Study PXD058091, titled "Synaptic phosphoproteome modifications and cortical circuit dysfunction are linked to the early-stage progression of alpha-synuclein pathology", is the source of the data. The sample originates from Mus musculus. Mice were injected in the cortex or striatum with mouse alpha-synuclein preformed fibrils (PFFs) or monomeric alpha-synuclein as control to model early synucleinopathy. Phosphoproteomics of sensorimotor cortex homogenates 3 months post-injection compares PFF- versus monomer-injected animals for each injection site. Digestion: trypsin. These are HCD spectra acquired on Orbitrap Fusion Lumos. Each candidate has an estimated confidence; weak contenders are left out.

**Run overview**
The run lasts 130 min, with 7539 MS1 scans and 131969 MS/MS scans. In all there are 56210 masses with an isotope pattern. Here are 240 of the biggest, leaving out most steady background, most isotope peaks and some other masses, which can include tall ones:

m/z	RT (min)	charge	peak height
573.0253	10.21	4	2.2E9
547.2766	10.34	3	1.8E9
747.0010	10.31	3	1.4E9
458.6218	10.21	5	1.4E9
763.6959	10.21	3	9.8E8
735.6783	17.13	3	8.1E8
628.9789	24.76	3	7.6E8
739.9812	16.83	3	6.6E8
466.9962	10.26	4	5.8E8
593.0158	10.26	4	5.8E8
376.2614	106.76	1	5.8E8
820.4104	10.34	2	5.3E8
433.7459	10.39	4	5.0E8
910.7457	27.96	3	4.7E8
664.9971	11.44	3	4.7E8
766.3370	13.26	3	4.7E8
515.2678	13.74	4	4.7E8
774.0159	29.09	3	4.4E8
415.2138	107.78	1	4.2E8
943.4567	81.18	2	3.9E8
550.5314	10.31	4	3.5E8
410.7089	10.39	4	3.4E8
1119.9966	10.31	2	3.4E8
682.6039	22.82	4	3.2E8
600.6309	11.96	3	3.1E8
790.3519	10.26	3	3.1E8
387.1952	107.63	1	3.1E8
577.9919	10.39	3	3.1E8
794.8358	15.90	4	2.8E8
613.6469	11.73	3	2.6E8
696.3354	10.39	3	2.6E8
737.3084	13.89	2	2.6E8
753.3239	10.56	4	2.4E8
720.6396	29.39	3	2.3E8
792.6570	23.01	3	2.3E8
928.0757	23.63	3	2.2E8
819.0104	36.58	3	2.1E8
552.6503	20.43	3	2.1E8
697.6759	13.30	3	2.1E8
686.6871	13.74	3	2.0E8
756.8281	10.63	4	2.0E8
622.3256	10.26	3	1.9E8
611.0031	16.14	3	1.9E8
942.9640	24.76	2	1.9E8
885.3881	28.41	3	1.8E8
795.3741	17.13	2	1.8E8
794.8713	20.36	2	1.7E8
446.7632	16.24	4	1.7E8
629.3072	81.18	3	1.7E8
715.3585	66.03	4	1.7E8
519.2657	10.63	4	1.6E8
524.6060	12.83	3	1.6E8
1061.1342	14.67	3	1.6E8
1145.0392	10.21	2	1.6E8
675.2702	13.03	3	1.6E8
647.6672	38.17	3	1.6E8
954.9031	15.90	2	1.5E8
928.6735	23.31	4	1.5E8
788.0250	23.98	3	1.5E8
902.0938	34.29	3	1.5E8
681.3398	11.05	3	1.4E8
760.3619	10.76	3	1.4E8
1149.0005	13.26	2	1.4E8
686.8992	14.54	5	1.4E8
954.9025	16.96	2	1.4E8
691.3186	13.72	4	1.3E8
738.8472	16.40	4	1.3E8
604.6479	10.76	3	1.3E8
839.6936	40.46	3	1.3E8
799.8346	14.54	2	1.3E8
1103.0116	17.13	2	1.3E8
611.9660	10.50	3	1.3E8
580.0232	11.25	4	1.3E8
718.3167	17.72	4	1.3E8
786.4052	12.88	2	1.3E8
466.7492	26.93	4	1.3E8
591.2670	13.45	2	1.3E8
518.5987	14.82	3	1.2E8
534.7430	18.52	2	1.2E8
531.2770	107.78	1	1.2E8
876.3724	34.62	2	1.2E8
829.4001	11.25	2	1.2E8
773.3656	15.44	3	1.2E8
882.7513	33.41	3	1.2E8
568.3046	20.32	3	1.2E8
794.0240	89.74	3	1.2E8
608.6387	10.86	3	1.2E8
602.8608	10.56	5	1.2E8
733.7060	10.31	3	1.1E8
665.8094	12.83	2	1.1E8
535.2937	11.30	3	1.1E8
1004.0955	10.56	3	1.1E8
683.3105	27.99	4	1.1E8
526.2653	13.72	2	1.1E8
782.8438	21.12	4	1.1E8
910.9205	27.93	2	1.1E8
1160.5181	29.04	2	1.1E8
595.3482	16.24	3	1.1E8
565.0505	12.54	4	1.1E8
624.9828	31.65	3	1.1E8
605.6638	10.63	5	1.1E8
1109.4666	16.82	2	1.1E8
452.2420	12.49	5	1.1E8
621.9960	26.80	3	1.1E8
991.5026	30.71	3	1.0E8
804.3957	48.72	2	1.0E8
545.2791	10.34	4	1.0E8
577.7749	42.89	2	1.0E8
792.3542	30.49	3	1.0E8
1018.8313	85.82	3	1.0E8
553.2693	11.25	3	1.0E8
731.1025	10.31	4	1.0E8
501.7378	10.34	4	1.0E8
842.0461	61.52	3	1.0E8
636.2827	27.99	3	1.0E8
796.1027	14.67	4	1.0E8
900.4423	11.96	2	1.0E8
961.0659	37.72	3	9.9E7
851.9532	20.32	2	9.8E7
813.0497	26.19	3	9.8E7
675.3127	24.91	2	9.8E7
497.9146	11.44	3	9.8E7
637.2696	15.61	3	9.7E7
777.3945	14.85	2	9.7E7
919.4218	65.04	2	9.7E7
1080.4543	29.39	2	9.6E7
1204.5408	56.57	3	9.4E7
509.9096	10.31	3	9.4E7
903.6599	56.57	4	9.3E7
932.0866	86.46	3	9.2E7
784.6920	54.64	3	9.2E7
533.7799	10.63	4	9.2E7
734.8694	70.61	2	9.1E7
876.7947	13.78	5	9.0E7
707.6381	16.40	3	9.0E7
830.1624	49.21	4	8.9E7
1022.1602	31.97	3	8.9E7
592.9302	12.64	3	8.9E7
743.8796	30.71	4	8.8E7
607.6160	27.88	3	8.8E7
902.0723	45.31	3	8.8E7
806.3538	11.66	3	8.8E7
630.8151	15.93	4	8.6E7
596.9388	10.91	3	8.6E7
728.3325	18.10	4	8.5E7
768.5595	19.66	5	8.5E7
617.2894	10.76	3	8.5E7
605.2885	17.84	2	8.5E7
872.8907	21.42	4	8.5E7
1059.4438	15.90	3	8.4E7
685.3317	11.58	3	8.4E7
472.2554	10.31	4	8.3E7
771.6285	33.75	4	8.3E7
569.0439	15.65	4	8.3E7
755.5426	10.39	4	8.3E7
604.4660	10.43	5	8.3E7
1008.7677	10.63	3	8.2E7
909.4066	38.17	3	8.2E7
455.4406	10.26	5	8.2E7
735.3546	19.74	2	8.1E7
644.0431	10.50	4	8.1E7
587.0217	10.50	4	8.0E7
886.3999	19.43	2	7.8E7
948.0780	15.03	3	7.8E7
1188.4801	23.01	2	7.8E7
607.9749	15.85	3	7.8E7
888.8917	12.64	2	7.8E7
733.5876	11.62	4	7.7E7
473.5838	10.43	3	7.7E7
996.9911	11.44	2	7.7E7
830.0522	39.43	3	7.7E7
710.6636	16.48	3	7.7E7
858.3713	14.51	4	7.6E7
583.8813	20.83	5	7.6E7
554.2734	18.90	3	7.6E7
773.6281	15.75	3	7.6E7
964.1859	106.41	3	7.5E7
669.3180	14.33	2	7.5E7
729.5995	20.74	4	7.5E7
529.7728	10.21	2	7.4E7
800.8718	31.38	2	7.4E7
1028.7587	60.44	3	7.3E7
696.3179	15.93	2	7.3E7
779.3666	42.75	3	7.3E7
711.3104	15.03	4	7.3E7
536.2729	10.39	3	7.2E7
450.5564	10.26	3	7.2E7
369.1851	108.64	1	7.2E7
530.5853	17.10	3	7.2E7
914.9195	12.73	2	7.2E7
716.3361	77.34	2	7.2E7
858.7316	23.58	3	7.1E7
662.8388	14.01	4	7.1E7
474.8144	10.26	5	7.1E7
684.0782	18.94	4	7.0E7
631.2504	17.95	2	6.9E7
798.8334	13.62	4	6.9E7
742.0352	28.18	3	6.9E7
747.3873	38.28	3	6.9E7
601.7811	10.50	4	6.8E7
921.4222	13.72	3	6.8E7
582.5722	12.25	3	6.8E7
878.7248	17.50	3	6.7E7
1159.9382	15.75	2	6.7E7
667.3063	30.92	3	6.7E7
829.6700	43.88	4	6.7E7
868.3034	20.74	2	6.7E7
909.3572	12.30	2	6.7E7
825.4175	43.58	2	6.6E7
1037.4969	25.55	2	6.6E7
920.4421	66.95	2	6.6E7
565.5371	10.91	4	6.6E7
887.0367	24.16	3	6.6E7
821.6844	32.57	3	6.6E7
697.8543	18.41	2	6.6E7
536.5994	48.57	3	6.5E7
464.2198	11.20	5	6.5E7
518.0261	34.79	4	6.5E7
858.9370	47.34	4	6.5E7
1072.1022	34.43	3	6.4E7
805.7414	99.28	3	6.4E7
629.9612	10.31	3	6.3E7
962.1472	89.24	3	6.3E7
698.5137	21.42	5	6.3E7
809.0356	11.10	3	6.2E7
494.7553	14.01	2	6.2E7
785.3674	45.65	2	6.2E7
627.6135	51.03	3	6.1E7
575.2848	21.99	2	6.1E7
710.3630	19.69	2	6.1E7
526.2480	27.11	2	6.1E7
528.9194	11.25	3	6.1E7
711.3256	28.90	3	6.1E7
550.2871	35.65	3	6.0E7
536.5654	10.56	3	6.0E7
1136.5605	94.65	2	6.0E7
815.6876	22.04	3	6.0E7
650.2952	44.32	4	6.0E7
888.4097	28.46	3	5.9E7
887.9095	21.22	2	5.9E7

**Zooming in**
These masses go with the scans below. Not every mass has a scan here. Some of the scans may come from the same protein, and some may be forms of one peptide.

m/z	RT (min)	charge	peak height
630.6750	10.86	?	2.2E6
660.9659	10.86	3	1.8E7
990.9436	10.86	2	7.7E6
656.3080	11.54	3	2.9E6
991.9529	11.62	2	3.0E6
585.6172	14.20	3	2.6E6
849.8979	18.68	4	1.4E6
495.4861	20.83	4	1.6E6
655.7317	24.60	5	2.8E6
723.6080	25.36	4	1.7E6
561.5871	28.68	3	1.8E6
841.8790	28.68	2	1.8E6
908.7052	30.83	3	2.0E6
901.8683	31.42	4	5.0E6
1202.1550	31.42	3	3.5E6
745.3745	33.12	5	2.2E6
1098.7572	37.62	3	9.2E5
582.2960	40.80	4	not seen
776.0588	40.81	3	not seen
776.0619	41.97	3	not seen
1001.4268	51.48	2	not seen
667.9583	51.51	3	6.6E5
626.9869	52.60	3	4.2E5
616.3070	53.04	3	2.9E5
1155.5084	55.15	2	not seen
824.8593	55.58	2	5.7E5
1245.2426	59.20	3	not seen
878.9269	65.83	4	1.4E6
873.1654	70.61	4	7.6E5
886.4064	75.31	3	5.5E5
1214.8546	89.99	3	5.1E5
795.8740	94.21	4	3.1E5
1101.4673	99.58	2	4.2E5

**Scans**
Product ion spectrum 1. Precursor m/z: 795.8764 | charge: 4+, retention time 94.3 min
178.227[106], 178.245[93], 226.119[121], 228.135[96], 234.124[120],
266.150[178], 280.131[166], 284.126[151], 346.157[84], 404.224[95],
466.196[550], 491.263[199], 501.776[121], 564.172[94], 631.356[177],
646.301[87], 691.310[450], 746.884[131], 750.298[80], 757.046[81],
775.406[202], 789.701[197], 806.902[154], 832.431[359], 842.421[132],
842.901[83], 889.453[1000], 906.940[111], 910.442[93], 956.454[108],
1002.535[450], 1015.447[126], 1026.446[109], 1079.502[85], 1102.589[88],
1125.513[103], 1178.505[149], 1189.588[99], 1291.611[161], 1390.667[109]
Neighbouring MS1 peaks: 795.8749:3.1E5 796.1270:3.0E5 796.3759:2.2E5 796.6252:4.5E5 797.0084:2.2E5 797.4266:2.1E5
Rank 1: (+42.01)-AS(+79.97)PGEPQPPAPDTSSFDYLVIGGGSGGLASAR
P(correct): 90%
Source protein: Glutathione reductase, mitochondrial (Gsr, P47791)
Peak identities:
m/z 226.119: int(PQ)
m/z 228.135: int(IGG)
m/z 266.150: int(PPA)
m/z 280.131: b3-98
m/z 284.126: int(PGE)
m/z 404.224: y4
m/z 466.196: b5-98
m/z 491.263: int(PQPPA)
m/z 501.776: y12^2
m/z 564.172: b5
m/z 631.356: y7
m/z 691.310: b7-98
m/z 775.406: y9
m/z 832.431: y10
m/z 889.453: y11
m/z 956.454: b10-98
m/z 1002.535: y12

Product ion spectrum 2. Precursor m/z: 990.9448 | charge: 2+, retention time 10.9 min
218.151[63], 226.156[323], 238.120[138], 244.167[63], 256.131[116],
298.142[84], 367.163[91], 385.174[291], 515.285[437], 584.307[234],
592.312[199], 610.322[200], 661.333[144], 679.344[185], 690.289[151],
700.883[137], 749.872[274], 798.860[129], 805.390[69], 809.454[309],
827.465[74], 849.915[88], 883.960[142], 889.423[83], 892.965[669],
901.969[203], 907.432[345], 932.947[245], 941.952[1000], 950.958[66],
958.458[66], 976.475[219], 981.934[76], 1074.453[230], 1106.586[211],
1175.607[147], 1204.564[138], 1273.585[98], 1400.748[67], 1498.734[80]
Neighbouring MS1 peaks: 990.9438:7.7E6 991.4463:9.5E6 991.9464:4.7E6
Rank 1: SPAEPKS(+79.97)PAEPKS(+79.97)PAEAK
P(correct): 99%
Source protein: Neurofilament heavy polypeptide (Nefh, P19246)
Peak identities:
m/z 218.151: y2
m/z 226.156: int(PK)
m/z 238.120: b3-18
m/z 256.131: b3
m/z 298.142: int(PAE)
m/z 367.163: b4-18
m/z 385.174: b4
m/z 515.285: y5
m/z 584.307: y6-98
m/z 592.312: b6-18
m/z 610.322: b6
m/z 679.344: b7-98
m/z 690.289: int(PAEPKS(+79.97))
m/z 749.872: y14-98^2
m/z 798.860: y14^2
m/z 809.454: y8-98
m/z 849.915: y16-98^2
m/z 889.423: y8-18
m/z 907.432: y8
m/z 941.952: p-98^2
m/z 976.475: b10-98
m/z 981.934: p-18^2
m/z 1074.453: b10
m/z 1106.586: y11-98
m/z 1204.564: y11
m/z 1273.585: y12-98
m/z 1498.734: y14-98

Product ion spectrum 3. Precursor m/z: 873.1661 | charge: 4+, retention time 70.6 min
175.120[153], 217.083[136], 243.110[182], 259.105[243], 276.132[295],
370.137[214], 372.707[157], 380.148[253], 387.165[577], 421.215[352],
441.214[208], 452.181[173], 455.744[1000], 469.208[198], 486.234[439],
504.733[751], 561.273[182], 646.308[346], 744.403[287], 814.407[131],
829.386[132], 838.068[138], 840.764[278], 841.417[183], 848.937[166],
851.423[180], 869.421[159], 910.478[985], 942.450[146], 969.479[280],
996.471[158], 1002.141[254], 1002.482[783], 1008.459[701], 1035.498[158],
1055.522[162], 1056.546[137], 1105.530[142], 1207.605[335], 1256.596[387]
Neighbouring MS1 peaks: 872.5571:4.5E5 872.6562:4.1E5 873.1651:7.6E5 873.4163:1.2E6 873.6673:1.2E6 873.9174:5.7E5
Rank 1: SGNQVSEYISNTFLDKQNDVEIPS(+79.97)PTQKDR
P(correct): 90%
Source protein: a variant or close relative of 3',5'-cyclic-AMP phosphodiesterase 4D (Pde4d, Q01063)
Peak identities:
m/z 175.120: y1
m/z 217.083: int(SE)
m/z 243.110: int(NQ)
m/z 259.105: b3
m/z 370.137: b4-17
m/z 372.707: y6^2
m/z 380.148: int(SEY)
m/z 387.165: b4
m/z 455.744: y8-98^2
m/z 469.208: b5-17
m/z 486.234: b5
m/z 504.733: y8^2
m/z 561.273: y9^2
m/z 744.403: y6
m/z 838.068: y21^3
m/z 910.478: y8-98
m/z 1002.141: y25^3
m/z 1002.482: y25^3 iso1
m/z 1008.459: y8
m/z 1056.546: y18-98^2
m/z 1105.530: y18^2
m/z 1207.605: y21-98^2
m/z 1256.596: y21^2

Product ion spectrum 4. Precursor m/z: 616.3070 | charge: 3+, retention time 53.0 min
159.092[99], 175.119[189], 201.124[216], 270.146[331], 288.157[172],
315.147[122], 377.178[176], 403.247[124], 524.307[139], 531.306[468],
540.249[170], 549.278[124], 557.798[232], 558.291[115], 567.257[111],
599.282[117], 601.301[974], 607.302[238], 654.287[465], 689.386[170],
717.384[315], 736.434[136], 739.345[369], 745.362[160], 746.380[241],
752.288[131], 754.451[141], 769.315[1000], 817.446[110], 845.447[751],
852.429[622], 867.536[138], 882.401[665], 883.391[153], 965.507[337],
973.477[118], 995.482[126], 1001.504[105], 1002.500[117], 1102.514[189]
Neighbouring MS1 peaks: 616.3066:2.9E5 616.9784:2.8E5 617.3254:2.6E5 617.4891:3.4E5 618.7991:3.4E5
Rank 1: KVTSS(+79.97)GVLLLDNYSDR
P(correct): 45%
Other possibilities: KVTS(+79.97)SGVLLLDNYSDR (confidence 40%); KVT(+79.97)SSGVLLLDNYSDR (confidence 15%)
The peaks do not settle the modification site.
Source protein: 3',5'-cyclic-AMP phosphodiesterase 4D (Pde4d, Q01063) (or a close relative)
Peak identities, taking the likeliest candidate:
m/z 175.119: y1
m/z 201.124: int(VT)
m/z 270.146: int(VTS-18)
m/z 288.157: int(VTS)
m/z 377.178: y3
m/z 540.249: y4
m/z 654.287: y5
m/z 739.345: b7
m/z 752.288: y6-17
m/z 754.451: b8-98
m/z 769.315: y6
m/z 852.429: b8
m/z 867.536: b9-98
m/z 882.401: y7
m/z 965.507: b9
m/z 995.482: y8

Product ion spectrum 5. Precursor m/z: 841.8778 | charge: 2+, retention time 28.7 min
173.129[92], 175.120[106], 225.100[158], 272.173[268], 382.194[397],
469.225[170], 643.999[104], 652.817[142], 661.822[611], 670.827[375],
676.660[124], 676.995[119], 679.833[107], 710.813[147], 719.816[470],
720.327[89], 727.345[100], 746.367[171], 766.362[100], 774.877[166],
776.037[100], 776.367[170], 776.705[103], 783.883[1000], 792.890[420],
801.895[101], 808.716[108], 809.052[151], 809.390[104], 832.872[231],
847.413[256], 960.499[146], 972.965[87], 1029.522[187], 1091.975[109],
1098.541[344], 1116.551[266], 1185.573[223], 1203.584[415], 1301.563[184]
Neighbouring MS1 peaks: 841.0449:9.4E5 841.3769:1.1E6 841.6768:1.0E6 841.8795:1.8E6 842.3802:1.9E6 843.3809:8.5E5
Rank 1: LMHSSS(+79.97)LTNSC(+57.02)IPR
P(correct): 90%
Other possibilities: LMHSS(+79.97)SLTNSC(+57.02)IPR (confidence 10%)
The peaks do not settle the modification site.
Source protein: 3',5'-cyclic-AMP phosphodiesterase 4D (Pde4d, Q01063)
Peak identities, taking the likeliest candidate:
m/z 175.120: y1
m/z 225.100: int(HS)
m/z 272.173: y2
m/z 382.194: b3
m/z 469.225: b4
m/z 670.827: y12-98^2
m/z 710.813: y12-18^2
m/z 719.816: y12^2
m/z 746.367: y6
m/z 792.890: p-98^2
m/z 832.872: p-18^2
m/z 847.413: y7
m/z 960.499: y8
m/z 1029.522: y9-98
m/z 1116.551: y10-98
m/z 1203.584: y11-98
m/z 1301.563: y11

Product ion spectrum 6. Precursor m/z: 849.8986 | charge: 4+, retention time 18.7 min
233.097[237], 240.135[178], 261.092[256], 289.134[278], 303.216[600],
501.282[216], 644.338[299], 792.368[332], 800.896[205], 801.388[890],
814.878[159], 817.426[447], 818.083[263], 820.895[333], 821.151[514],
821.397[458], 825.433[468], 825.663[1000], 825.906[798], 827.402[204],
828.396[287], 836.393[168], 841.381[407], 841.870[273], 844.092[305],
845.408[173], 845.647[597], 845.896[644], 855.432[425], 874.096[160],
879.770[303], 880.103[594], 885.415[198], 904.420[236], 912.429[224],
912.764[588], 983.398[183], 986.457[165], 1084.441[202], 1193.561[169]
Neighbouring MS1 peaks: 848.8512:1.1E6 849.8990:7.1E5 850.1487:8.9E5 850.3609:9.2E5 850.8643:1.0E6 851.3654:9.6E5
Rank 1: EMLC(+57.02)KPGVSSDGAEKPS(+79.97)VKEENVNSPEDKR
P(correct): 35%
Other possibilities: EMLC(+57.02)KPGVSSDGAEKPSVKEENVNS(+79.97)PEDKR (confidence 25%)
The peaks do not settle the modification site.
Source protein: Transcriptional regulator ATRX (Atrx, Q61687), if the peptide is right
Peak identities, taking the likeliest candidate:
m/z 233.097: a2
m/z 261.092: b2
m/z 303.216: y2
m/z 644.338: y5
m/z 827.402: y7-18
m/z 828.396: y7-17
m/z 845.408: y7
m/z 845.647: p-17^4
m/z 845.896: p-17^4 iso1
m/z 855.432: y15-98^2
m/z 904.420: y15^2
m/z 912.429: y25^3
m/z 912.764: y25^3 iso1

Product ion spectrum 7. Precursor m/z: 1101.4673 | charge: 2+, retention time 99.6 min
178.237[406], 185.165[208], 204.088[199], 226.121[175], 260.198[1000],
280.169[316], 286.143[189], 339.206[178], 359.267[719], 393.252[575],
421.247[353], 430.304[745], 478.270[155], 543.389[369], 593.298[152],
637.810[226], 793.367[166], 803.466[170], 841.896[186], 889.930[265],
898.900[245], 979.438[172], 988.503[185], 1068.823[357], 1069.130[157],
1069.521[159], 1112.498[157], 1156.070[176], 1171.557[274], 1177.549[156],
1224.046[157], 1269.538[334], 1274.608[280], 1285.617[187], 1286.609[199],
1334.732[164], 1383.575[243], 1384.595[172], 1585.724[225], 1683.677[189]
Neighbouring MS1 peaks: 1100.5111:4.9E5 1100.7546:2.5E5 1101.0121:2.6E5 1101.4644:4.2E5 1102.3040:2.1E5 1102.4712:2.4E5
Rank 1: (-17.03)-QPVIGDQNS(+79.97)DS(+79.97)DEMLAVLK
P(correct): 99%
Source protein: Transcriptional regulator ATRX (Atrx, Q61687)
Peak identities:
m/z 260.198: y2
m/z 280.169: a3
m/z 286.143: int(IGD)
m/z 359.267: y3
m/z 393.252: a4
m/z 421.247: b4
m/z 430.304: y4
m/z 478.270: b5
m/z 543.389: y5
m/z 593.298: b6
m/z 803.466: y7
m/z 898.900: y16-98^2
m/z 1269.538: y11-98

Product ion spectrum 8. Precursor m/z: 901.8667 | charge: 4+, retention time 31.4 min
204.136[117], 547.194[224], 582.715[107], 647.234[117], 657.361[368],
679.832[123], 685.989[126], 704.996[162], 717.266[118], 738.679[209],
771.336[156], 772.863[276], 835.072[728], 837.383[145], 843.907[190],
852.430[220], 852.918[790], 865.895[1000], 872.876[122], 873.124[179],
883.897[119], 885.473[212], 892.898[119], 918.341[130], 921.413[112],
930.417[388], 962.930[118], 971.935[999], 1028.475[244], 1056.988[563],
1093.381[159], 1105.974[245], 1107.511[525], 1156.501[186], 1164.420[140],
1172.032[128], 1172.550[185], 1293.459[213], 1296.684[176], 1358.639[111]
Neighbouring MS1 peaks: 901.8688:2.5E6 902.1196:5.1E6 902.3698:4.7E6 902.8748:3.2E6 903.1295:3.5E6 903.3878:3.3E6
Rank 1: DM(+15.99)KGGQDDDDAETGLT(+79.97)EGEGEGEEEKEPENLGK
P(correct): 90%
Source protein: Synaptotagmin-2 (Syt2, P46097)
Peak identities:
m/z 204.136: y2
m/z 547.194: b10^2
m/z 582.715: b11^2
m/z 647.234: b12^2
m/z 657.361: y6
m/z 679.832: y12^2
m/z 717.266: b14-18^2
m/z 771.336: y21^3
m/z 772.863: y14^2
m/z 837.383: y15^2
m/z 865.895: y16^2
m/z 921.413: y17-18^2
m/z 930.417: y17^2
m/z 971.935: y18-98^2
m/z 1028.475: y19-98^2
m/z 1056.988: y20-98^2
m/z 1093.381: b10
m/z 1105.974: y20^2
m/z 1107.511: y21-98^2
m/z 1156.501: y21^2
m/z 1164.420: b11
m/z 1172.032: y22-98^2
m/z 1293.459: b12

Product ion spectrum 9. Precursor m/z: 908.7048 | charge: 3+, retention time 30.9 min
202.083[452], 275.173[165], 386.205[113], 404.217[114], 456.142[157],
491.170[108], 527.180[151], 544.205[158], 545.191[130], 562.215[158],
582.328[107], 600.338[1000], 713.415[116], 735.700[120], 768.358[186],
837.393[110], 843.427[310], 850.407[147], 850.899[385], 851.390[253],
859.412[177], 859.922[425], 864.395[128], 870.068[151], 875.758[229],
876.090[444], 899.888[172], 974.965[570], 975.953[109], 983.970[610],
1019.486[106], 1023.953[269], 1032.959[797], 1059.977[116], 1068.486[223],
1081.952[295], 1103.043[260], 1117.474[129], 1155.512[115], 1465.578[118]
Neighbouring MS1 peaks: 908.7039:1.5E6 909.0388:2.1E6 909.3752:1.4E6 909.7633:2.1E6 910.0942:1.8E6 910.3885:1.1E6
Rank 1: SNSSDAPGEES(+79.97)SS(+79.97)ETEKEIPVEQK
P(correct): 20%
Other possibilities: SNSSDAPGEESS(+79.97)S(+79.97)ETEKEIPVEQK (confidence 20%); SNSSDAPGEESSS(+79.97)ET(+79.97)EKEIPVEQK (confidence 15%); SNSSDAPGEES(+79.97)S(+79.97)SETEKEIPVEQK (confidence 15%)
The peaks do not settle the modification site.
Source protein: Nucleolar RNA helicase 2 (Ddx21, Q9JIK5), if the peptide is right
Peak identities, taking the likeliest candidate:
m/z 202.083: b2
m/z 275.173: y2
m/z 386.205: y3-18
m/z 404.217: y3
m/z 491.170: b5
m/z 544.205: b6-18
m/z 545.191: b6-17
m/z 562.215: b6
m/z 582.328: y5-18
m/z 600.338: y5
m/z 713.415: y6
m/z 1032.959: y18-98^2
m/z 1068.486: y19-98^2
m/z 1081.952: y18^2
m/z 1117.474: y19^2

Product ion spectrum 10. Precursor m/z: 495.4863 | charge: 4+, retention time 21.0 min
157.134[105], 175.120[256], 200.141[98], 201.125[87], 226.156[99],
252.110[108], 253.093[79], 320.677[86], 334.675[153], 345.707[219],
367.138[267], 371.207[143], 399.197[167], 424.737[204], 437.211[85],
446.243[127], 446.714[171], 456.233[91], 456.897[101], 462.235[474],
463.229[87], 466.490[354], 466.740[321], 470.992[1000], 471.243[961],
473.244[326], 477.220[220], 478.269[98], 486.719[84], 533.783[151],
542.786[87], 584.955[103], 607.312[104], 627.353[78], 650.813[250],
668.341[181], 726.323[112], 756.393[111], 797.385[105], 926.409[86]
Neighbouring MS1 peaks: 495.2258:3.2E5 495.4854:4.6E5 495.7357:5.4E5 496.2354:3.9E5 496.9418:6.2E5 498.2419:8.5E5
Rank 1: RVDLS(+79.97)DEEAKETEHLK
P(correct): 90%
Source protein: DNA polymerase delta subunit 3 (Pold3, Q9EQ28)
Peak identities:
m/z 334.675: b6-98^2
m/z 371.207: b3
m/z 399.197: b7-98^2
m/z 470.992: p-98^4
m/z 471.243: p-98^4 iso1
m/z 478.269: y8^2
m/z 533.783: y9-18^2
m/z 542.786: y9^2
m/z 607.312: y10^2
m/z 627.353: y5
m/z 668.341: b6-98
m/z 756.393: y6
m/z 797.385: b7-98

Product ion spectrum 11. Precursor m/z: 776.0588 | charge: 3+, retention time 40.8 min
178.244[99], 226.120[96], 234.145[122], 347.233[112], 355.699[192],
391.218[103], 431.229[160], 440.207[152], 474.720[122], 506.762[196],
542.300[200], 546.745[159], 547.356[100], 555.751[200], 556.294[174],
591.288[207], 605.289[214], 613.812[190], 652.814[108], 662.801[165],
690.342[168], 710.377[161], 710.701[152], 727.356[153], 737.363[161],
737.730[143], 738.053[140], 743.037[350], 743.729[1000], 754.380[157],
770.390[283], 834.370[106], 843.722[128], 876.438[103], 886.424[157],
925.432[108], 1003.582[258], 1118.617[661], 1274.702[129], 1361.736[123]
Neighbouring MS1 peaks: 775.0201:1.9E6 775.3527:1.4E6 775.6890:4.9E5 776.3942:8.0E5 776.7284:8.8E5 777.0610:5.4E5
Rank 1: HRHPS(+79.97)LASSGVNGGTQLSILSK
P(correct): 90%
Source protein: Pituitary adenylate cyclase-activating polypeptide type I receptor (Adcyap1r1, P70205)
Peak identities:
m/z 234.145: y2
m/z 347.233: y3
m/z 355.699: b6-98^2
m/z 391.218: b7-98^2
m/z 431.229: b3
m/z 440.207: b7^2
m/z 474.720: b8-18^2
m/z 506.762: b10-98^2
m/z 546.745: b10-18^2
m/z 547.356: y5
m/z 555.751: b10^2
m/z 556.294: b11-98^2
m/z 605.289: b11^2
m/z 710.377: b6-98
m/z 770.390: p-17^3
m/z 925.432: b18-17^2
m/z 1003.582: y10

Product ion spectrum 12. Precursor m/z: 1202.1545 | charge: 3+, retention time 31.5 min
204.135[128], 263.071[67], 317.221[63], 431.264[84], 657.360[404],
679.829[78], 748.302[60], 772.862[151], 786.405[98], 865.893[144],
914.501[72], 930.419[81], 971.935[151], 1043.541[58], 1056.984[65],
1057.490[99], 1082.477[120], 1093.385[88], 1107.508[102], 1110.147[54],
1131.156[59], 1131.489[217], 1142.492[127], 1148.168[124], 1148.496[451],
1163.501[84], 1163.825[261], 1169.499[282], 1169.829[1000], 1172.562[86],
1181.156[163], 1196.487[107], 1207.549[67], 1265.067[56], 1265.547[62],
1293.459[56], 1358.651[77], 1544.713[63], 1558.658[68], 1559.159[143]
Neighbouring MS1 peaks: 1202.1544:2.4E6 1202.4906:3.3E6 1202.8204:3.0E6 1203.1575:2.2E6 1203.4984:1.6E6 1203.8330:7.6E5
The same neutral mass as scan 8, in a different charge state and at about the same time. The peaks in common include that scan's b10, b12, y2, y6, y12^2, y14^2, y16^2 and y17^2.
Rank 1: DM(+15.99)KGGQDDDDAETGLT(+79.97)EGEGEGEEEKEPENLGK
P(correct): 95%
Other possibilities: DM(+15.99)KGGQDDDDAET(+79.97)GLTEGEGEGEEEKEPENLGK (confidence 5%)
The peaks do not settle the modification site.
Source protein: Synaptotagmin-2 (Syt2, P46097)
Peak identities, taking the likeliest candidate:
m/z 204.135: y2
m/z 263.071: b2
m/z 317.221: y3
m/z 431.264: y4
m/z 657.360: y6
m/z 679.829: y12^2
m/z 748.302: b7
m/z 772.862: y14^2
m/z 786.405: y7
m/z 865.893: y16^2
m/z 914.501: y8
m/z 930.419: y17^2
m/z 971.935: y18-98^2
m/z 1043.541: y9
m/z 1056.984: y20-98^2
m/z 1057.490: y20-98^2 iso1
m/z 1093.385: b10
m/z 1107.508: y21-98^2
m/z 1169.499: p-98^3
m/z 1169.829: p-98^3 iso1
m/z 1196.487: p-17^3
m/z 1207.549: y23-98^2
m/z 1265.067: y24-98^2
m/z 1293.459: b12
m/z 1358.651: y12
m/z 1544.713: y14
m/z 1558.658: y30-98^2
m/z 1559.159: y30-98^2 iso1

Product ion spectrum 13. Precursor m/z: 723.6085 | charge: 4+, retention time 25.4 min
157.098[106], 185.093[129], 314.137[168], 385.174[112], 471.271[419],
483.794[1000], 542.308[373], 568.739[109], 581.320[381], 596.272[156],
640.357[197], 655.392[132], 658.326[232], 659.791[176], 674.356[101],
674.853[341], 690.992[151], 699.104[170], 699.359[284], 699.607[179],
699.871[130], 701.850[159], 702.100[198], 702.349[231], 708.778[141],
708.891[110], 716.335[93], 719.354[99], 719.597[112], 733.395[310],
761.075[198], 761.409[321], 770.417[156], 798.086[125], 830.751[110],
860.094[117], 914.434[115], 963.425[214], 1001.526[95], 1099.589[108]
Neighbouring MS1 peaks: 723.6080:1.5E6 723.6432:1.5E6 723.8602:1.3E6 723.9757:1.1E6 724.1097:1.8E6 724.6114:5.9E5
Rank 1: SPEAQT(+79.97)PVQEEAKHPTDIRPPEQVK
P(correct): 90%
Source protein: Neurofilament heavy polypeptide (Nefh, P19246)
Peak identities:
m/z 157.098: a2
m/z 185.093: b2
m/z 314.137: b3
m/z 385.174: b4
m/z 483.794: y8^2
m/z 596.272: b6-98
m/z 640.357: y11^2
m/z 701.850: y24^4
m/z 702.100: y24^4 iso1
m/z 702.349: y24^4 iso2
m/z 708.891: y12^2
m/z 719.354: p-17^4
m/z 733.395: y19^3
m/z 860.094: y22^3
m/z 914.434: b17-98^2
m/z 963.425: b17^2
m/z 1001.526: y17^2
m/z 1099.589: y19^2

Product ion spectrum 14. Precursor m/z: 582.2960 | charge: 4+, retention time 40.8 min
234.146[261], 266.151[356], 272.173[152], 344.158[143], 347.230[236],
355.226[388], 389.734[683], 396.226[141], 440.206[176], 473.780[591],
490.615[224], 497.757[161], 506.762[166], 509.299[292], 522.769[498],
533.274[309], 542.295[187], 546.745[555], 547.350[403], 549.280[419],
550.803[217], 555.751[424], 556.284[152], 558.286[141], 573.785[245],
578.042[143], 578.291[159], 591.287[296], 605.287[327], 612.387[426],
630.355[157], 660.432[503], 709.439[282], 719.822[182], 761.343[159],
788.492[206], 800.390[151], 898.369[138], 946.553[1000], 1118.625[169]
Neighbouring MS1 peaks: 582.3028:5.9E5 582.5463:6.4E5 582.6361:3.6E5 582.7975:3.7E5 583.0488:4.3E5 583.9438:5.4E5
The same neutral mass as scan 11, at another charge and at about the same time. Shared peaks include that scan's b7^2, b10^2, b11^2, y2, y3 and y5.
Rank 1: HRHPS(+79.97)LASSGVNGGTQLSILSK
P(correct): 80%
Other possibilities: HRHPSLAS(+79.97)SGVNGGTQLSILSK (confidence 5%)
The peaks do not settle the modification site.
Source protein: Pituitary adenylate cyclase-activating polypeptide type I receptor (Adcyap1r1, P70205)
Peak identities, taking the likeliest candidate:
m/z 234.146: y2
m/z 344.158: int(GGTQ)
m/z 347.230: y3
m/z 440.206: b7^2
m/z 473.780: y9^2
m/z 506.762: b10-98^2
m/z 546.745: b10-18^2
m/z 547.350: y5
m/z 550.803: y11-17^2
m/z 555.751: b10^2
m/z 556.284: b11-98^2
m/z 578.042: p-17^4
m/z 578.291: p-17^4 iso1
m/z 605.287: b11^2
m/z 660.432: y6
m/z 761.343: b15-17^2
m/z 788.492: y7
m/z 946.553: y9

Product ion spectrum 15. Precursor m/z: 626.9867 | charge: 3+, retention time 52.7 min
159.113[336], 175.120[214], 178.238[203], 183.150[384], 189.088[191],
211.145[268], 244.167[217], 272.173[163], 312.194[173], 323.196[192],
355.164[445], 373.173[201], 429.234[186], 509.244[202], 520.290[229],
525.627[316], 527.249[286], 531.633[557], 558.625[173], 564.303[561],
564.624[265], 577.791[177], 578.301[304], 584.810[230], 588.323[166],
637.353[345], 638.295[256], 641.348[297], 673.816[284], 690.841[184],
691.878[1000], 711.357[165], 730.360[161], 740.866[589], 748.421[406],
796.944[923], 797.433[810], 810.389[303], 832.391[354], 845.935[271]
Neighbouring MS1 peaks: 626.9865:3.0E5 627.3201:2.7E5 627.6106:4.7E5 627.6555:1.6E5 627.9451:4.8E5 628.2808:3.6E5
Rank 1: STPLTLEIS(+79.97)PDNSLRR
P(correct): 99%
Source protein: E3 ubiquitin-protein ligase PDZRN3 (Pdzrn3, Q69ZS0)
Peak identities:
m/z 175.120: y1
m/z 189.088: b2
m/z 312.194: int(TPL)
m/z 323.196: y5^2
m/z 429.234: y7^2
m/z 520.290: y9-98^2
m/z 527.249: int(PDNSL)
m/z 584.810: y10-98^2
m/z 641.348: y11-98^2
m/z 691.878: y12-98^2
m/z 740.866: y12^2
m/z 748.421: y13-98^2
m/z 796.944: y14-98^2
m/z 845.935: y14^2

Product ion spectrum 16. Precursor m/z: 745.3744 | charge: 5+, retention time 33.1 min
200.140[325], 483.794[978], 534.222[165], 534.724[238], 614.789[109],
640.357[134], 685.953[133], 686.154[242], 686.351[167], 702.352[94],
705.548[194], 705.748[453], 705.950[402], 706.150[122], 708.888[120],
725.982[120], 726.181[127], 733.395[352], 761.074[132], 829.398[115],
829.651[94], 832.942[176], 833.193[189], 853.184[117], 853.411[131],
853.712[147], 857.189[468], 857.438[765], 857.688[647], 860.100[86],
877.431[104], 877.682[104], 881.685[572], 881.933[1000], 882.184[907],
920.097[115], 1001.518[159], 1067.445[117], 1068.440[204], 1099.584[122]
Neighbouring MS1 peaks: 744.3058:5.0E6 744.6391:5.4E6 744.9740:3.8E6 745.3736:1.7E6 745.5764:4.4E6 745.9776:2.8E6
Against scan 13, the neutral mass is about 831.43 Da heavier. Recurring here: scan 13's y8^2, y11^2, y12^2, y19^2, y19^3 and y22^3.
Rank 1: AKPLDVKS(+79.97)PEAQT(+79.97)PVQEEAKHPTDIRPPEQVK
P(correct): 60%
Source protein: Neurofilament heavy polypeptide (Nefh, P19246), if the peptide is right
Peak identities:
m/z 200.140: b2
m/z 483.794: y8^2
m/z 640.357: y11^2
m/z 705.548: y30^5
m/z 705.748: y30^5 iso1
m/z 705.950: y30^5 iso2
m/z 706.150: y30^5 iso3
m/z 708.888: y12^2
m/z 733.395: y19^3
m/z 860.100: y22^3
m/z 1099.584: y19^2

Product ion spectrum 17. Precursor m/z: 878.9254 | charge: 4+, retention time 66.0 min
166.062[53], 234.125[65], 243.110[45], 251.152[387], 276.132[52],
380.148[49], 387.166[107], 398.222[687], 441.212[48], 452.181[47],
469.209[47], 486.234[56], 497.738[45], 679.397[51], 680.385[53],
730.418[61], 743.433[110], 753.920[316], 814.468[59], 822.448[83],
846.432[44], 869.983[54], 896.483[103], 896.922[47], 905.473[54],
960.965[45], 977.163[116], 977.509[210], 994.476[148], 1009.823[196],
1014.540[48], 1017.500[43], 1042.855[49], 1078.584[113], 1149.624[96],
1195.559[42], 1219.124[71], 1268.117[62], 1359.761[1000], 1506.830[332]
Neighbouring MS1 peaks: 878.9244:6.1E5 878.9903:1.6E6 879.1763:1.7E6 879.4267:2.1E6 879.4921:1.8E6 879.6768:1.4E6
Rank 1: SGNQVSEYISNTFLDKQHEVEIPS(+79.97)PTQKEK
P(correct): 60%
Source protein: 3',5'-cyclic-AMP phosphodiesterase 4D (Pde4d, Q01063), if the peptide is right
Peak identities:
m/z 387.166: b4
m/z 469.209: b5-17
m/z 486.234: b5
m/z 497.738: y8^2
m/z 730.418: y6
m/z 896.483: y8-98
m/z 994.476: y8
m/z 1009.823: y25^3
m/z 1042.855: y26^3
m/z 1219.124: y21-98^2
m/z 1268.117: y21^2
Looks chimeric with: IHFPLATYAPVISAEK, 2+, precursor 878.99. Ions: b2 251.152, b3 398.222, b6 679.397, y7 743.433, y8 814.468, y10 1078.584, y11 1149.624, y13 1359.761, y14 1506.830

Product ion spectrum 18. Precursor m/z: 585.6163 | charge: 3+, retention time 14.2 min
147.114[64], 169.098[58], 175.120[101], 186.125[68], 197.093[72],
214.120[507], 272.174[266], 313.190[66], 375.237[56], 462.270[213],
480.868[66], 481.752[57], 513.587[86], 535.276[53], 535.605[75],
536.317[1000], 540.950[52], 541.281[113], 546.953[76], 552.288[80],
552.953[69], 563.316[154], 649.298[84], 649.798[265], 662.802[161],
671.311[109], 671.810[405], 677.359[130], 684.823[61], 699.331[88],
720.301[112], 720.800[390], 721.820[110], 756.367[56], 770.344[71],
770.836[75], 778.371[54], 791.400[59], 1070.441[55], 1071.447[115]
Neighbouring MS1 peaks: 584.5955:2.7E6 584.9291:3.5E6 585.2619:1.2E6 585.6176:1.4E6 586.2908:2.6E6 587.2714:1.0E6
Rank 1: KLMHS(+79.97)SSLNNTSISR
P(correct): 35%
Other possibilities: KLMHSSS(+79.97)LNNTSISR (confidence 30%); KLMHSS(+79.97)SLNNTSISR (confidence 25%)
The peaks do not settle the modification site.
Source protein: a variant or close relative of 3',5'-cyclic-AMP phosphodiesterase 4D (Pde4d, Q01063)
Peak identities, taking the likeliest candidate:
m/z 175.120: y1
m/z 375.237: y3
m/z 462.270: y4
m/z 552.953: p-98^3
m/z 563.316: y5
m/z 677.359: y6
m/z 791.400: y7

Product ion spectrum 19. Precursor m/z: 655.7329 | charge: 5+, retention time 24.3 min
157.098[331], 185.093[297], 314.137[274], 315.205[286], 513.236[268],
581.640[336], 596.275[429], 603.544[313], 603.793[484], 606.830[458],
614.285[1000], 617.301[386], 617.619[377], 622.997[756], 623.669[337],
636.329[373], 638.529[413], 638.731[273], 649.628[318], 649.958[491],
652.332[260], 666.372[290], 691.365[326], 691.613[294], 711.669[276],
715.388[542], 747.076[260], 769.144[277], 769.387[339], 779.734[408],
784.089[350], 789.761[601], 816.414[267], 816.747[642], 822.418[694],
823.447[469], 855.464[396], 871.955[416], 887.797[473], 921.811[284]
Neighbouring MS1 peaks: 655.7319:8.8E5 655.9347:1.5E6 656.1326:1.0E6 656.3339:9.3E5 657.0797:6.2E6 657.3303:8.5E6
Rank 1: SPEAQTPVQEEAKHPTDIRPPEQVKS(+79.97)PAK
P(correct): 90%
Source protein: Neurofilament heavy polypeptide (Nefh, P19246)
Peak identities:
m/z 157.098: a2
m/z 185.093: b2
m/z 314.137: b3
m/z 315.205: y3
m/z 513.236: b5
m/z 581.640: y15^3
m/z 596.275: b6-18
m/z 614.285: b6
m/z 652.332: p-17^5
m/z 691.365: y6-18
m/z 715.388: y12^2
m/z 779.734: y20^3
m/z 822.418: y21^3
m/z 871.955: y15^2
m/z 887.797: y23^3

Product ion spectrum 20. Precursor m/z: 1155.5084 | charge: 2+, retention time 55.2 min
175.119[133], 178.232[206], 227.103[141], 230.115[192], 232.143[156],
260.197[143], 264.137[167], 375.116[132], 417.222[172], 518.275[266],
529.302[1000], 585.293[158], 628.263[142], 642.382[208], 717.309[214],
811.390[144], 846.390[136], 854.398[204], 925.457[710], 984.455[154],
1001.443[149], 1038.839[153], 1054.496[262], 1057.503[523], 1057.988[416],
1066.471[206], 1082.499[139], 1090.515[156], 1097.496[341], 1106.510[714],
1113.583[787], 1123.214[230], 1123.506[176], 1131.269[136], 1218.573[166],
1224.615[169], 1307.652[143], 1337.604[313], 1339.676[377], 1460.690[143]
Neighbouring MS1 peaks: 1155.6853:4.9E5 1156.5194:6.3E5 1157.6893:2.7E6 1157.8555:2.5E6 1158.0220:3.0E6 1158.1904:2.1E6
Rank 1: SDDGLSAASS(+79.97)PEPGTSELPGDLK
P(correct): 75%
Other possibilities: SDDGLSAAS(+79.97)SPEPGTSELPGDLK (confidence 15%)
The peaks do not settle the modification site.
Source protein: B-cell lymphoma/leukemia 11B (Bcl11b, Q99PV8)
Peak identities, taking the likeliest candidate:
m/z 230.115: int(SAA)
m/z 260.197: y2
m/z 375.116: b4
m/z 529.302: y5
m/z 585.293: int(PGTSEL)
m/z 628.263: b7-18
m/z 642.382: y6
m/z 717.309: b8
m/z 1106.510: p-98^2
m/z 1113.583: y11
m/z 1224.615: y12-18
m/z 1339.676: y13

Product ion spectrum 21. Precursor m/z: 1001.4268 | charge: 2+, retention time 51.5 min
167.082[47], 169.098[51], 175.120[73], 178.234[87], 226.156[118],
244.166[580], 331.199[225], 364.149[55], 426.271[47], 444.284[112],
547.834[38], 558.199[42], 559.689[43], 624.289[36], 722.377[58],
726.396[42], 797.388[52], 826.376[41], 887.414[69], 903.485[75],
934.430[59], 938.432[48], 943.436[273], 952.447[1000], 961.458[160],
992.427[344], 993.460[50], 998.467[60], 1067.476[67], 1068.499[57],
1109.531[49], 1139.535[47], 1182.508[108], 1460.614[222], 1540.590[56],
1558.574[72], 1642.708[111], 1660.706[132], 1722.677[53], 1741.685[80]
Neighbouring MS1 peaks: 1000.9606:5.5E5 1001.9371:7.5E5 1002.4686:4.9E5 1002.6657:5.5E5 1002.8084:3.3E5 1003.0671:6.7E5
Rank 1: ESFLYRSDS(+79.97)DYDLSPK
P(correct): 85%
Source protein: 3',5'-cyclic-AMP phosphodiesterase 4D (Pde4d, Q01063)
Peak identities:
m/z 226.156: y2-18
m/z 244.166: y2
m/z 331.199: y3
m/z 364.149: b3
m/z 426.271: y4-18
m/z 444.284: y4
m/z 722.377: y6
m/z 952.447: p-98^2
m/z 992.427: p-18^2
m/z 998.467: b8
m/z 1067.476: b9-98
m/z 1182.508: b10-98
m/z 1460.614: b12-98
m/z 1558.574: b12
m/z 1660.706: b14-98
m/z 1741.685: b14-17

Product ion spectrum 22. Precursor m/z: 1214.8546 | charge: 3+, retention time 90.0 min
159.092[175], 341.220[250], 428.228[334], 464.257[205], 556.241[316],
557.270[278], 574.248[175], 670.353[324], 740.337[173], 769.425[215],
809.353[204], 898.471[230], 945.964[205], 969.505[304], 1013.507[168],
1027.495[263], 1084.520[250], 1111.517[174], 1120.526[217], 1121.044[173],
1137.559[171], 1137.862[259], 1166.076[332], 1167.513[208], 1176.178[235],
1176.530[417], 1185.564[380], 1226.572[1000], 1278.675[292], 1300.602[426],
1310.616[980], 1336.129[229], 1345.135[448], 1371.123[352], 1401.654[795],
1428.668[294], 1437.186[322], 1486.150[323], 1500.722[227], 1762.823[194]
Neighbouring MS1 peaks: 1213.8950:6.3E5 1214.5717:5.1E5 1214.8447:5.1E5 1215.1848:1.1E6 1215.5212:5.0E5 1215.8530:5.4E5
Rank 1: TTS(+79.97)TSNPSS(+79.97)PAPDWYKDFVTDTDAEVLEHSGK
P(correct): 30%
Other possibilities: TTSTS(+79.97)NPSS(+79.97)PAPDWYKDFVTDTDAEVLEHSGK (confidence 25%); TT(+79.97)STSNPSS(+79.97)PAPDWYKDFVTDTDAEVLEHSGK (confidence 15%); TTST(+79.97)SNPSS(+79.97)PAPDWYKDFVTDTDAEVLEHSGK (confidence 15%)
The peaks do not settle the modification site.
Source protein: Transcriptional regulator ATRX (Atrx, Q61687)
Peak identities, taking the likeliest candidate:
m/z 159.092: immonium W
m/z 428.228: y4
m/z 557.270: y5
m/z 574.248: b6-98
m/z 670.353: y6
m/z 769.425: y7
m/z 898.471: y8
m/z 945.964: y17^2
m/z 969.505: y9
m/z 1027.495: y18^2
m/z 1084.520: y10
m/z 1111.517: y19-18^2
m/z 1120.526: y19^2
m/z 1185.564: y11
m/z 1226.572: y21^2
m/z 1300.602: y12
m/z 1310.616: y23^2
m/z 1345.135: y24-98^2
m/z 1401.654: y13
m/z 1437.186: y26-98^2
m/z 1486.150: y26^2
m/z 1500.722: y14
m/z 1762.823: y16

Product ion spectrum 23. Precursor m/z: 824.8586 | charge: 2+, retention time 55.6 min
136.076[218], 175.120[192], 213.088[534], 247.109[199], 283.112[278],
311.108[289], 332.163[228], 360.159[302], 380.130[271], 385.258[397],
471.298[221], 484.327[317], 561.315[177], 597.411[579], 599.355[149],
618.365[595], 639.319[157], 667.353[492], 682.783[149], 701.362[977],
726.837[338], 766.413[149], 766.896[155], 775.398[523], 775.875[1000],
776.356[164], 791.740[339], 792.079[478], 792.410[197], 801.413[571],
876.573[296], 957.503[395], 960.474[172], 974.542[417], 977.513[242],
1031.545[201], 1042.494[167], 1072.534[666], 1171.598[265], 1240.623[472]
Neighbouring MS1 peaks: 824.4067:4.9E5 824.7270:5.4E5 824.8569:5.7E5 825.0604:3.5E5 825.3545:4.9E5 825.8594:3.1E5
Rank 1: M(+15.99)YS(+79.97)VDGVSDDVPIR
P(correct): 99%
Source protein: NMDA receptor synaptonuclear signaling and neuronal migration factor (Nsmf, Q99NF2)
Peak identities:
m/z 136.076: immonium Y
m/z 175.120: y1
m/z 247.109: b2-64
m/z 283.112: a2
m/z 311.108: b2
m/z 380.130: b3-98
m/z 385.258: y3
m/z 484.327: y4
m/z 599.355: y5
m/z 801.413: y7
m/z 957.503: y9
m/z 1072.534: y10
m/z 1171.598: y11
m/z 1240.623: y12-98

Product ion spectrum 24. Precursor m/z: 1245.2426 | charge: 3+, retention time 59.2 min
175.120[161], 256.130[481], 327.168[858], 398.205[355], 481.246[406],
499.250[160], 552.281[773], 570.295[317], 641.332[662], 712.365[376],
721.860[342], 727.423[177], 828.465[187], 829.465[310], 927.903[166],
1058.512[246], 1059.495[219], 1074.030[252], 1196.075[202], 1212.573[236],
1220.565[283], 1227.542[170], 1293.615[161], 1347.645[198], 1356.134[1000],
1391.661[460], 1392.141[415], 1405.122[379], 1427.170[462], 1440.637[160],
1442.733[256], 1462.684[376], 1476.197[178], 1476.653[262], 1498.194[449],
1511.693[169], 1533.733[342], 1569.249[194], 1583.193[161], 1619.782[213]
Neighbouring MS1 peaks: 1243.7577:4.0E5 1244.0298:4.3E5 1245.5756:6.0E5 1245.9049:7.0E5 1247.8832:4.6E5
Rank 1: (+42.01)-AAAAATAAAAAAPSGGGGGGEEERLEEKS(+79.97)EDQDLQGLR
P(correct): 85%
Source protein: Isoform B of Methyl-CpG-binding protein 2 (Mecp2, Q9Z2D6-2) (or a close relative)
Peak identities:
m/z 175.120: y1
m/z 256.130: b3
m/z 327.168: b4
m/z 398.205: b5
m/z 481.246: b6-18
m/z 499.250: b6
m/z 552.281: b7-18
m/z 570.295: b7
m/z 641.332: b8
m/z 712.365: b9
m/z 829.465: y7
m/z 1212.573: p-98^3
m/z 1227.542: y21^2
m/z 1356.134: y26-98^2
m/z 1391.661: y27-98^2
m/z 1405.122: y26^2
m/z 1427.170: y28-98^2
m/z 1440.637: y27^2
m/z 1462.684: y29-98^2
m/z 1498.194: y30-98^2
m/z 1511.693: y29^2
m/z 1533.733: y31-98^2
m/z 1569.249: y32-98^2
m/z 1619.782: y33-98^2

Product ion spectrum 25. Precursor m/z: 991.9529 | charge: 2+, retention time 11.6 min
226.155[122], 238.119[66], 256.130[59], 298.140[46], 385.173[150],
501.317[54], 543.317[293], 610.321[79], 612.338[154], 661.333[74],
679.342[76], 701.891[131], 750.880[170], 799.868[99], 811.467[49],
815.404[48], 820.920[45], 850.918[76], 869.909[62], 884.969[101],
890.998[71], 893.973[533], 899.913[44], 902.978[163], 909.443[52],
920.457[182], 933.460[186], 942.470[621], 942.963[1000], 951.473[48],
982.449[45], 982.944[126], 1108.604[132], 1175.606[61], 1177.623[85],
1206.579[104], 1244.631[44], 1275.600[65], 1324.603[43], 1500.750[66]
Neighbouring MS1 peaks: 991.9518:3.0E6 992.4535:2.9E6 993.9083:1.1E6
Rank 1: SPAEPKS(+79.97)PAEAKS(+79.97)PAEVK
P(correct): 99%
Source protein: Neurofilament heavy polypeptide (Nefh, P19246)
Peak identities:
m/z 226.155: int(PK)
m/z 238.119: b3-18
m/z 256.130: b3
m/z 298.140: int(PAE)
m/z 385.173: b4
m/z 543.317: y5
m/z 610.321: b6
m/z 612.338: y6-98
m/z 679.342: b7-98
m/z 750.880: y14-98^2
m/z 799.868: y14^2
m/z 811.467: y8-98
m/z 815.404: y15-98^2
m/z 850.918: y16-98^2
m/z 869.909: b17-98^2
m/z 899.913: y16^2
m/z 909.443: y8
m/z 942.963: p-98^2
m/z 982.944: p-18^2
m/z 1108.604: y11-98
m/z 1175.606: b12-98
m/z 1206.579: y11
m/z 1275.600: y12-98
m/z 1500.750: y14-98

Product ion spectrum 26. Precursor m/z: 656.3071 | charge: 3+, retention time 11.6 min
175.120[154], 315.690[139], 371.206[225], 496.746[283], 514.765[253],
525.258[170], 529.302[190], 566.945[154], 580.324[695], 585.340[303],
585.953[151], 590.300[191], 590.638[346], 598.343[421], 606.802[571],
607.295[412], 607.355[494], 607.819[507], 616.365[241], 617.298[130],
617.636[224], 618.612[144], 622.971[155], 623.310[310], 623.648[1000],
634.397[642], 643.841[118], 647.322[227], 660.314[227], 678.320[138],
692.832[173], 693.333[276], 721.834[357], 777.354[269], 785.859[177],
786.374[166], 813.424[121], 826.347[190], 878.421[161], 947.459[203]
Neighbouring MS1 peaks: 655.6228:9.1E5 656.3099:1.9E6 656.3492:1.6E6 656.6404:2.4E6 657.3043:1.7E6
Rank 1: IGKQSEES(+79.97)PADDGELRR
P(correct): 80%
Other possibilities: IGKQS(+79.97)EESPADDGELRR (confidence 10%)
The peaks do not settle the modification site.
Source protein: Transcriptional regulator ATRX (Atrx, Q61687)
Peak identities, taking the likeliest candidate:
m/z 175.120: y1
m/z 315.690: y5^2
m/z 514.765: y9^2
m/z 623.648: p-98^3
m/z 678.320: y12-98^2
m/z 721.834: y13-98^2
m/z 785.859: y14-98^2
m/z 826.347: y14-17^2
m/z 878.421: y16-98^2

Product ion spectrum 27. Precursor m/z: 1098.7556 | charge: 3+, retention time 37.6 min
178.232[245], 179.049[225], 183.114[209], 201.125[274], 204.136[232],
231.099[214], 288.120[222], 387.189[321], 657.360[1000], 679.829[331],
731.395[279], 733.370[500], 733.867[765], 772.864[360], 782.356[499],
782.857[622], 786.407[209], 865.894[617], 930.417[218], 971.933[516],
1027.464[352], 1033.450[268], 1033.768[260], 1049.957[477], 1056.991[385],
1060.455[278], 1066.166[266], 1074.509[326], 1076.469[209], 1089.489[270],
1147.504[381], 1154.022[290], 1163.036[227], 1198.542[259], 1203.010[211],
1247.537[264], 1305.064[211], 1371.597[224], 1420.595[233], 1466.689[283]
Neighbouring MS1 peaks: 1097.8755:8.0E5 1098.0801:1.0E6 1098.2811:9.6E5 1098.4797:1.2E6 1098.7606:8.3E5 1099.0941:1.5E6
Compared with scan 8, the neutral mass is about 310.19 Da lighter. Recurring here: that scan's y2, y6, y12^2, y14^2, y16^2 and y17^2.
Rank 1: GGQDDDDAET(+79.97)GLT(+79.97)EGEGEGEEEKEPENLGK
P(correct): 90%
Source protein: Synaptotagmin-2 (Syt2, P46097)
Peak identities:
m/z 204.136: y2
m/z 387.189: int(EEK)
m/z 657.360: y6
m/z 679.829: y12^2
m/z 772.864: y14^2
m/z 786.407: y7
m/z 865.894: y16^2
m/z 930.417: y17^2
m/z 971.933: y18-98^2
m/z 1056.991: y20-98^2
m/z 1147.504: y21-98^2
m/z 1247.537: y23-98^2

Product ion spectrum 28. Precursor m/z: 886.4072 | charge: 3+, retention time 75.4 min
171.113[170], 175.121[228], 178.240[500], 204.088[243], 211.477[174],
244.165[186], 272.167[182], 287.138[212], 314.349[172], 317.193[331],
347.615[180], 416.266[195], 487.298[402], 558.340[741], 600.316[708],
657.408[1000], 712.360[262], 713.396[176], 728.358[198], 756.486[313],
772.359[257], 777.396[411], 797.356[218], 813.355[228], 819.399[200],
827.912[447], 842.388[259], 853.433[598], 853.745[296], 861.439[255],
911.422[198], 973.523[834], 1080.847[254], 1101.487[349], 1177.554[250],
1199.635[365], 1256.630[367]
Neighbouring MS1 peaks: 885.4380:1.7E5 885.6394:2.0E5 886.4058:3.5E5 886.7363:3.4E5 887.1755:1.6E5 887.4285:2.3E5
Rank 1: GAASSTDS(+79.97)LDTLSNGPEGC(+57.02)VVAAVAAR as its M+1 isotope
P(correct): 25%
Other possibilities: GAASS(+79.97)TDSLDTLSNGPEGC(+57.02)VVAAVAAR as its M+1 isotope (confidence 20%); GAASSTDSLDTLS(+79.97)NGPEGC(+57.02)VVAAVAAR as its M+1 isotope (confidence 15%); GAASST(+79.97)DSLDTLSNGPEGC(+57.02)VVAAVAAR as its M+1 isotope (confidence 10%)
The peaks do not settle the modification site.
Source protein: Neurofilament heavy polypeptide (Nefh, P19246), if the peptide is right
Peak identities, taking the likeliest candidate:
m/z 171.113: int(VA)
m/z 175.121: y1
m/z 287.138: b4
m/z 317.193: y3
m/z 416.266: y4
m/z 487.298: y5
m/z 558.340: y6
m/z 600.316: y12^2
m/z 657.408: y7
m/z 756.486: y8
m/z 772.359: b9-98
m/z 777.396: y16-17^2
m/z 827.912: y17-17^2
m/z 973.523: y10
m/z 1101.487: b12-98
m/z 1199.635: y12
m/z 1256.630: y13

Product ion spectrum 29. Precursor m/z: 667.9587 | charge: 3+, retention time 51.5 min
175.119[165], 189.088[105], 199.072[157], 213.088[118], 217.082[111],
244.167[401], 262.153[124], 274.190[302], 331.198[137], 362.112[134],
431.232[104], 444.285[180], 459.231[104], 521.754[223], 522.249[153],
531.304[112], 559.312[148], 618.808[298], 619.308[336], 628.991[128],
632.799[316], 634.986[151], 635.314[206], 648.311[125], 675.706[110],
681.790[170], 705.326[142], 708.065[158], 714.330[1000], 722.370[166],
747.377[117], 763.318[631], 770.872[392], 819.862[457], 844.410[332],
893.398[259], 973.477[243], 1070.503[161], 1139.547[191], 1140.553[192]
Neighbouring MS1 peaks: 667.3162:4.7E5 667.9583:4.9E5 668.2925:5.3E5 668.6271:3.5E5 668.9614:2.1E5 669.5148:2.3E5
Same neutral mass as scan 21, at another charge and at about the same time. A modification may sit on another residue here, which would move the fragments between the two sites. The peaks in common include that scan's y2, y3, y4 and y6.
Rank 1: ESFLYRS(+79.97)DSDYDLSPK
P(correct): 55%
Other possibilities: ESFLYRSDS(+79.97)DYDLSPK (confidence 40%)
The peaks do not settle the modification site.
Source protein: 3',5'-cyclic-AMP phosphodiesterase 4D (Pde4d, Q01063)
Peak identities, taking the likeliest candidate:
m/z 189.088: a2
m/z 199.072: b2-18
m/z 217.082: b2
m/z 244.167: y2
m/z 331.198: y3
m/z 444.285: y4
m/z 459.231: b4-18
m/z 559.312: y5
m/z 632.799: y11-98^2
m/z 681.790: y11^2
m/z 714.330: y12-98^2
m/z 722.370: y6
m/z 763.318: y12^2
m/z 770.872: y13-98^2
m/z 819.862: y13^2
m/z 844.410: y14-98^2
m/z 893.398: y14^2

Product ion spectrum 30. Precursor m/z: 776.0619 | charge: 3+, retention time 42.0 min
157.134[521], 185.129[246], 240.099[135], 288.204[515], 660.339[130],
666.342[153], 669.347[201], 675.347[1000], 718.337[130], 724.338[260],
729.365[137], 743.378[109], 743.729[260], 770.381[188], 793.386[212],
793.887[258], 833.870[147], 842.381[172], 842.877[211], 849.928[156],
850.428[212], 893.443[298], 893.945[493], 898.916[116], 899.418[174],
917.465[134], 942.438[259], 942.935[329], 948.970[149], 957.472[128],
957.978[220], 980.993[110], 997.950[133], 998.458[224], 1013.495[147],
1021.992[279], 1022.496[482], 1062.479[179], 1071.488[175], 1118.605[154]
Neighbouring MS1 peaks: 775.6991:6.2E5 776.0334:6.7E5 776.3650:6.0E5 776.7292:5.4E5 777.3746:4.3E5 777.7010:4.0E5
Rank 1: HRHPSLASSGVNGGTQLSILS(+79.97)K
P(correct): 50%
Other possibilities: HRHPSLASSGVNGGTQLS(+79.97)ILSK (confidence 5%)
The peaks do not settle the modification site.
Source protein: Pituitary adenylate cyclase-activating polypeptide type I receptor (Adcyap1r1, P70205), if the peptide is right
Peak identities, taking the likeliest candidate:
m/z 770.381: p-17^3
m/z 793.887: b16^2
m/z 850.428: b17^2
m/z 893.945: b18^2
m/z 1013.495: b10-17

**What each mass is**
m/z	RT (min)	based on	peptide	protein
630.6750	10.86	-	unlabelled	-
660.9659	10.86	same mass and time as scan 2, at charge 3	SPAEPKS(+79.97)PAEPKS(+79.97)PAEAK	Nefh
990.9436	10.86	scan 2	SPAEPKS(+79.97)PAEPKS(+79.97)PAEAK	Nefh
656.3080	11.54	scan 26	IGKQSEES(+79.97)PADDGELRR (site uncertain)	Atrx
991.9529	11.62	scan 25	SPAEPKS(+79.97)PAEAKS(+79.97)PAEVK	Nefh
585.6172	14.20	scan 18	KLMHS(+79.97)SSLNNTSISR (site uncertain)	a variant or close relative of Pde4d
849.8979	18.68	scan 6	EMLC(+57.02)KPGVSSDGAEKPS(+79.97)VKEENVNSPEDKR (only a guess)	Atrx, if the peptide is right
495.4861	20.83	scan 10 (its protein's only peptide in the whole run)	RVDLS(+79.97)DEEAKETEHLK	Pold3 (rests on one peptide)
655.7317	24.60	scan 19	SPEAQTPVQEEAKHPTDIRPPEQVKS(+79.97)PAK	Nefh
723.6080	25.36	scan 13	SPEAQT(+79.97)PVQEEAKHPTDIRPPEQVK	Nefh
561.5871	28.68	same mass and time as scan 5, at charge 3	LMHSSS(+79.97)LTNSC(+57.02)IPR (site uncertain)	Pde4d
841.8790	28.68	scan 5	LMHSSS(+79.97)LTNSC(+57.02)IPR (site uncertain)	Pde4d
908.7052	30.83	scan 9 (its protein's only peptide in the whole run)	SNSSDAPGEES(+79.97)SS(+79.97)ETEKEIPVEQK (only a guess)	Ddx21, if the peptide is right (rests on one peptide)
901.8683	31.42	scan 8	DM(+15.99)KGGQDDDDAETGLT(+79.97)EGEGEGEEEKEPENLGK	Syt2
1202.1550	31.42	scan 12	DM(+15.99)KGGQDDDDAETGLT(+79.97)EGEGEGEEEKEPENLGK (site uncertain)	Syt2
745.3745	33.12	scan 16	AKPLDVKS(+79.97)PEAQT(+79.97)PVQEEAKHPTDIRPPEQVK (uncertain)	Nefh, if the peptide is right
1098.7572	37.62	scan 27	GGQDDDDAET(+79.97)GLT(+79.97)EGEGEGEEEKEPENLGK	Syt2
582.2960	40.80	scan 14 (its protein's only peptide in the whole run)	HRHPS(+79.97)LASSGVNGGTQLSILSK (site uncertain)	Adcyap1r1 (rests on one peptide)
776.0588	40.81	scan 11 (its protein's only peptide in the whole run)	HRHPS(+79.97)LASSGVNGGTQLSILSK	Adcyap1r1 (rests on one peptide)
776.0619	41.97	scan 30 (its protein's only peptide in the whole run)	HRHPSLASSGVNGGTQLSILS(+79.97)K (uncertain)	Adcyap1r1, if the peptide is right (rests on one peptide)
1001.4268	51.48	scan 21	ESFLYRSDS(+79.97)DYDLSPK	Pde4d
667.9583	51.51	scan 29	ESFLYRS(+79.97)DSDYDLSPK (site uncertain)	Pde4d
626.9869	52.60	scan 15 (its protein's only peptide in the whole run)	STPLTLEIS(+79.97)PDNSLRR	Pdzrn3 (rests on one peptide)
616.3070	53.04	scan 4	KVTSS(+79.97)GVLLLDNYSDR (site uncertain)	Pde4d (or a close relative)
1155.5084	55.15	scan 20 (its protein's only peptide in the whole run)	SDDGLSAASS(+79.97)PEPGTSELPGDLK (site uncertain)	Bcl11b (rests on one peptide)
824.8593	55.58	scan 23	M(+15.99)YS(+79.97)VDGVSDDVPIR	Nsmf
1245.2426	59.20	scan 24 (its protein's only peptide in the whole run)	(+42.01)-AAAAATAAAAAAPSGGGGGGEEERLEEKS(+79.97)EDQDLQGLR	Mecp2 (or a close relative) (rests on one peptide)
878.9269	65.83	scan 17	SGNQVSEYISNTFLDKQHEVEIPS(+79.97)PTQKEK (uncertain)	Pde4d, if the peptide is right
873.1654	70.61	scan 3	SGNQVSEYISNTFLDKQNDVEIPS(+79.97)PTQKDR	a variant or close relative of Pde4d
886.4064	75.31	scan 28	GAASSTDS(+79.97)LDTLSNGPEGC(+57.02)VVAAVAAR as its M+1 isotope (only a guess)	Nefh, if the peptide is right
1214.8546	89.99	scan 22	TTS(+79.97)TSNPSS(+79.97)PAPDWYKDFVTDTDAEVLEHSGK (site uncertain)	Atrx
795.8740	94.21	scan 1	(+42.01)-AS(+79.97)PGEPQPPAPDTSSFDYLVIGGGSGGLASAR	Gsr
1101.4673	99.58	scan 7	(-17.03)-QPVIGDQNS(+79.97)DS(+79.97)DEMLAVLK	Atrx

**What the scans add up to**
- Scans 2, 13, 19 and 25: 4 peptides of Neurofilament heavy polypeptide (Nefh, P19246). These scans cover residues 559-576, 685-702 and 834-862 of its 1090 residues. Scans 16 and 28 may belong here too.
- Scans 3, 4, 5, 18, 21 and 29: 5 peptides of 3',5'-cyclic-AMP phosphodiesterase 4D (Pde4d, Q01063) or of its close relatives. Scan 17 may belong here too.
- Scans 7, 22 and 26: 3 peptides of Transcriptional regulator ATRX (Atrx, Q61687). These scans cover residues 709-727, 1283-1299 and 1971-2002 of its 2476 residues. Scan 6 may belong here too.
- Scans 8, 12 and 27: 2 peptides of Synaptotagmin-2 (Syt2, P46097). These scans cover residues 113-145 of its 422 residues.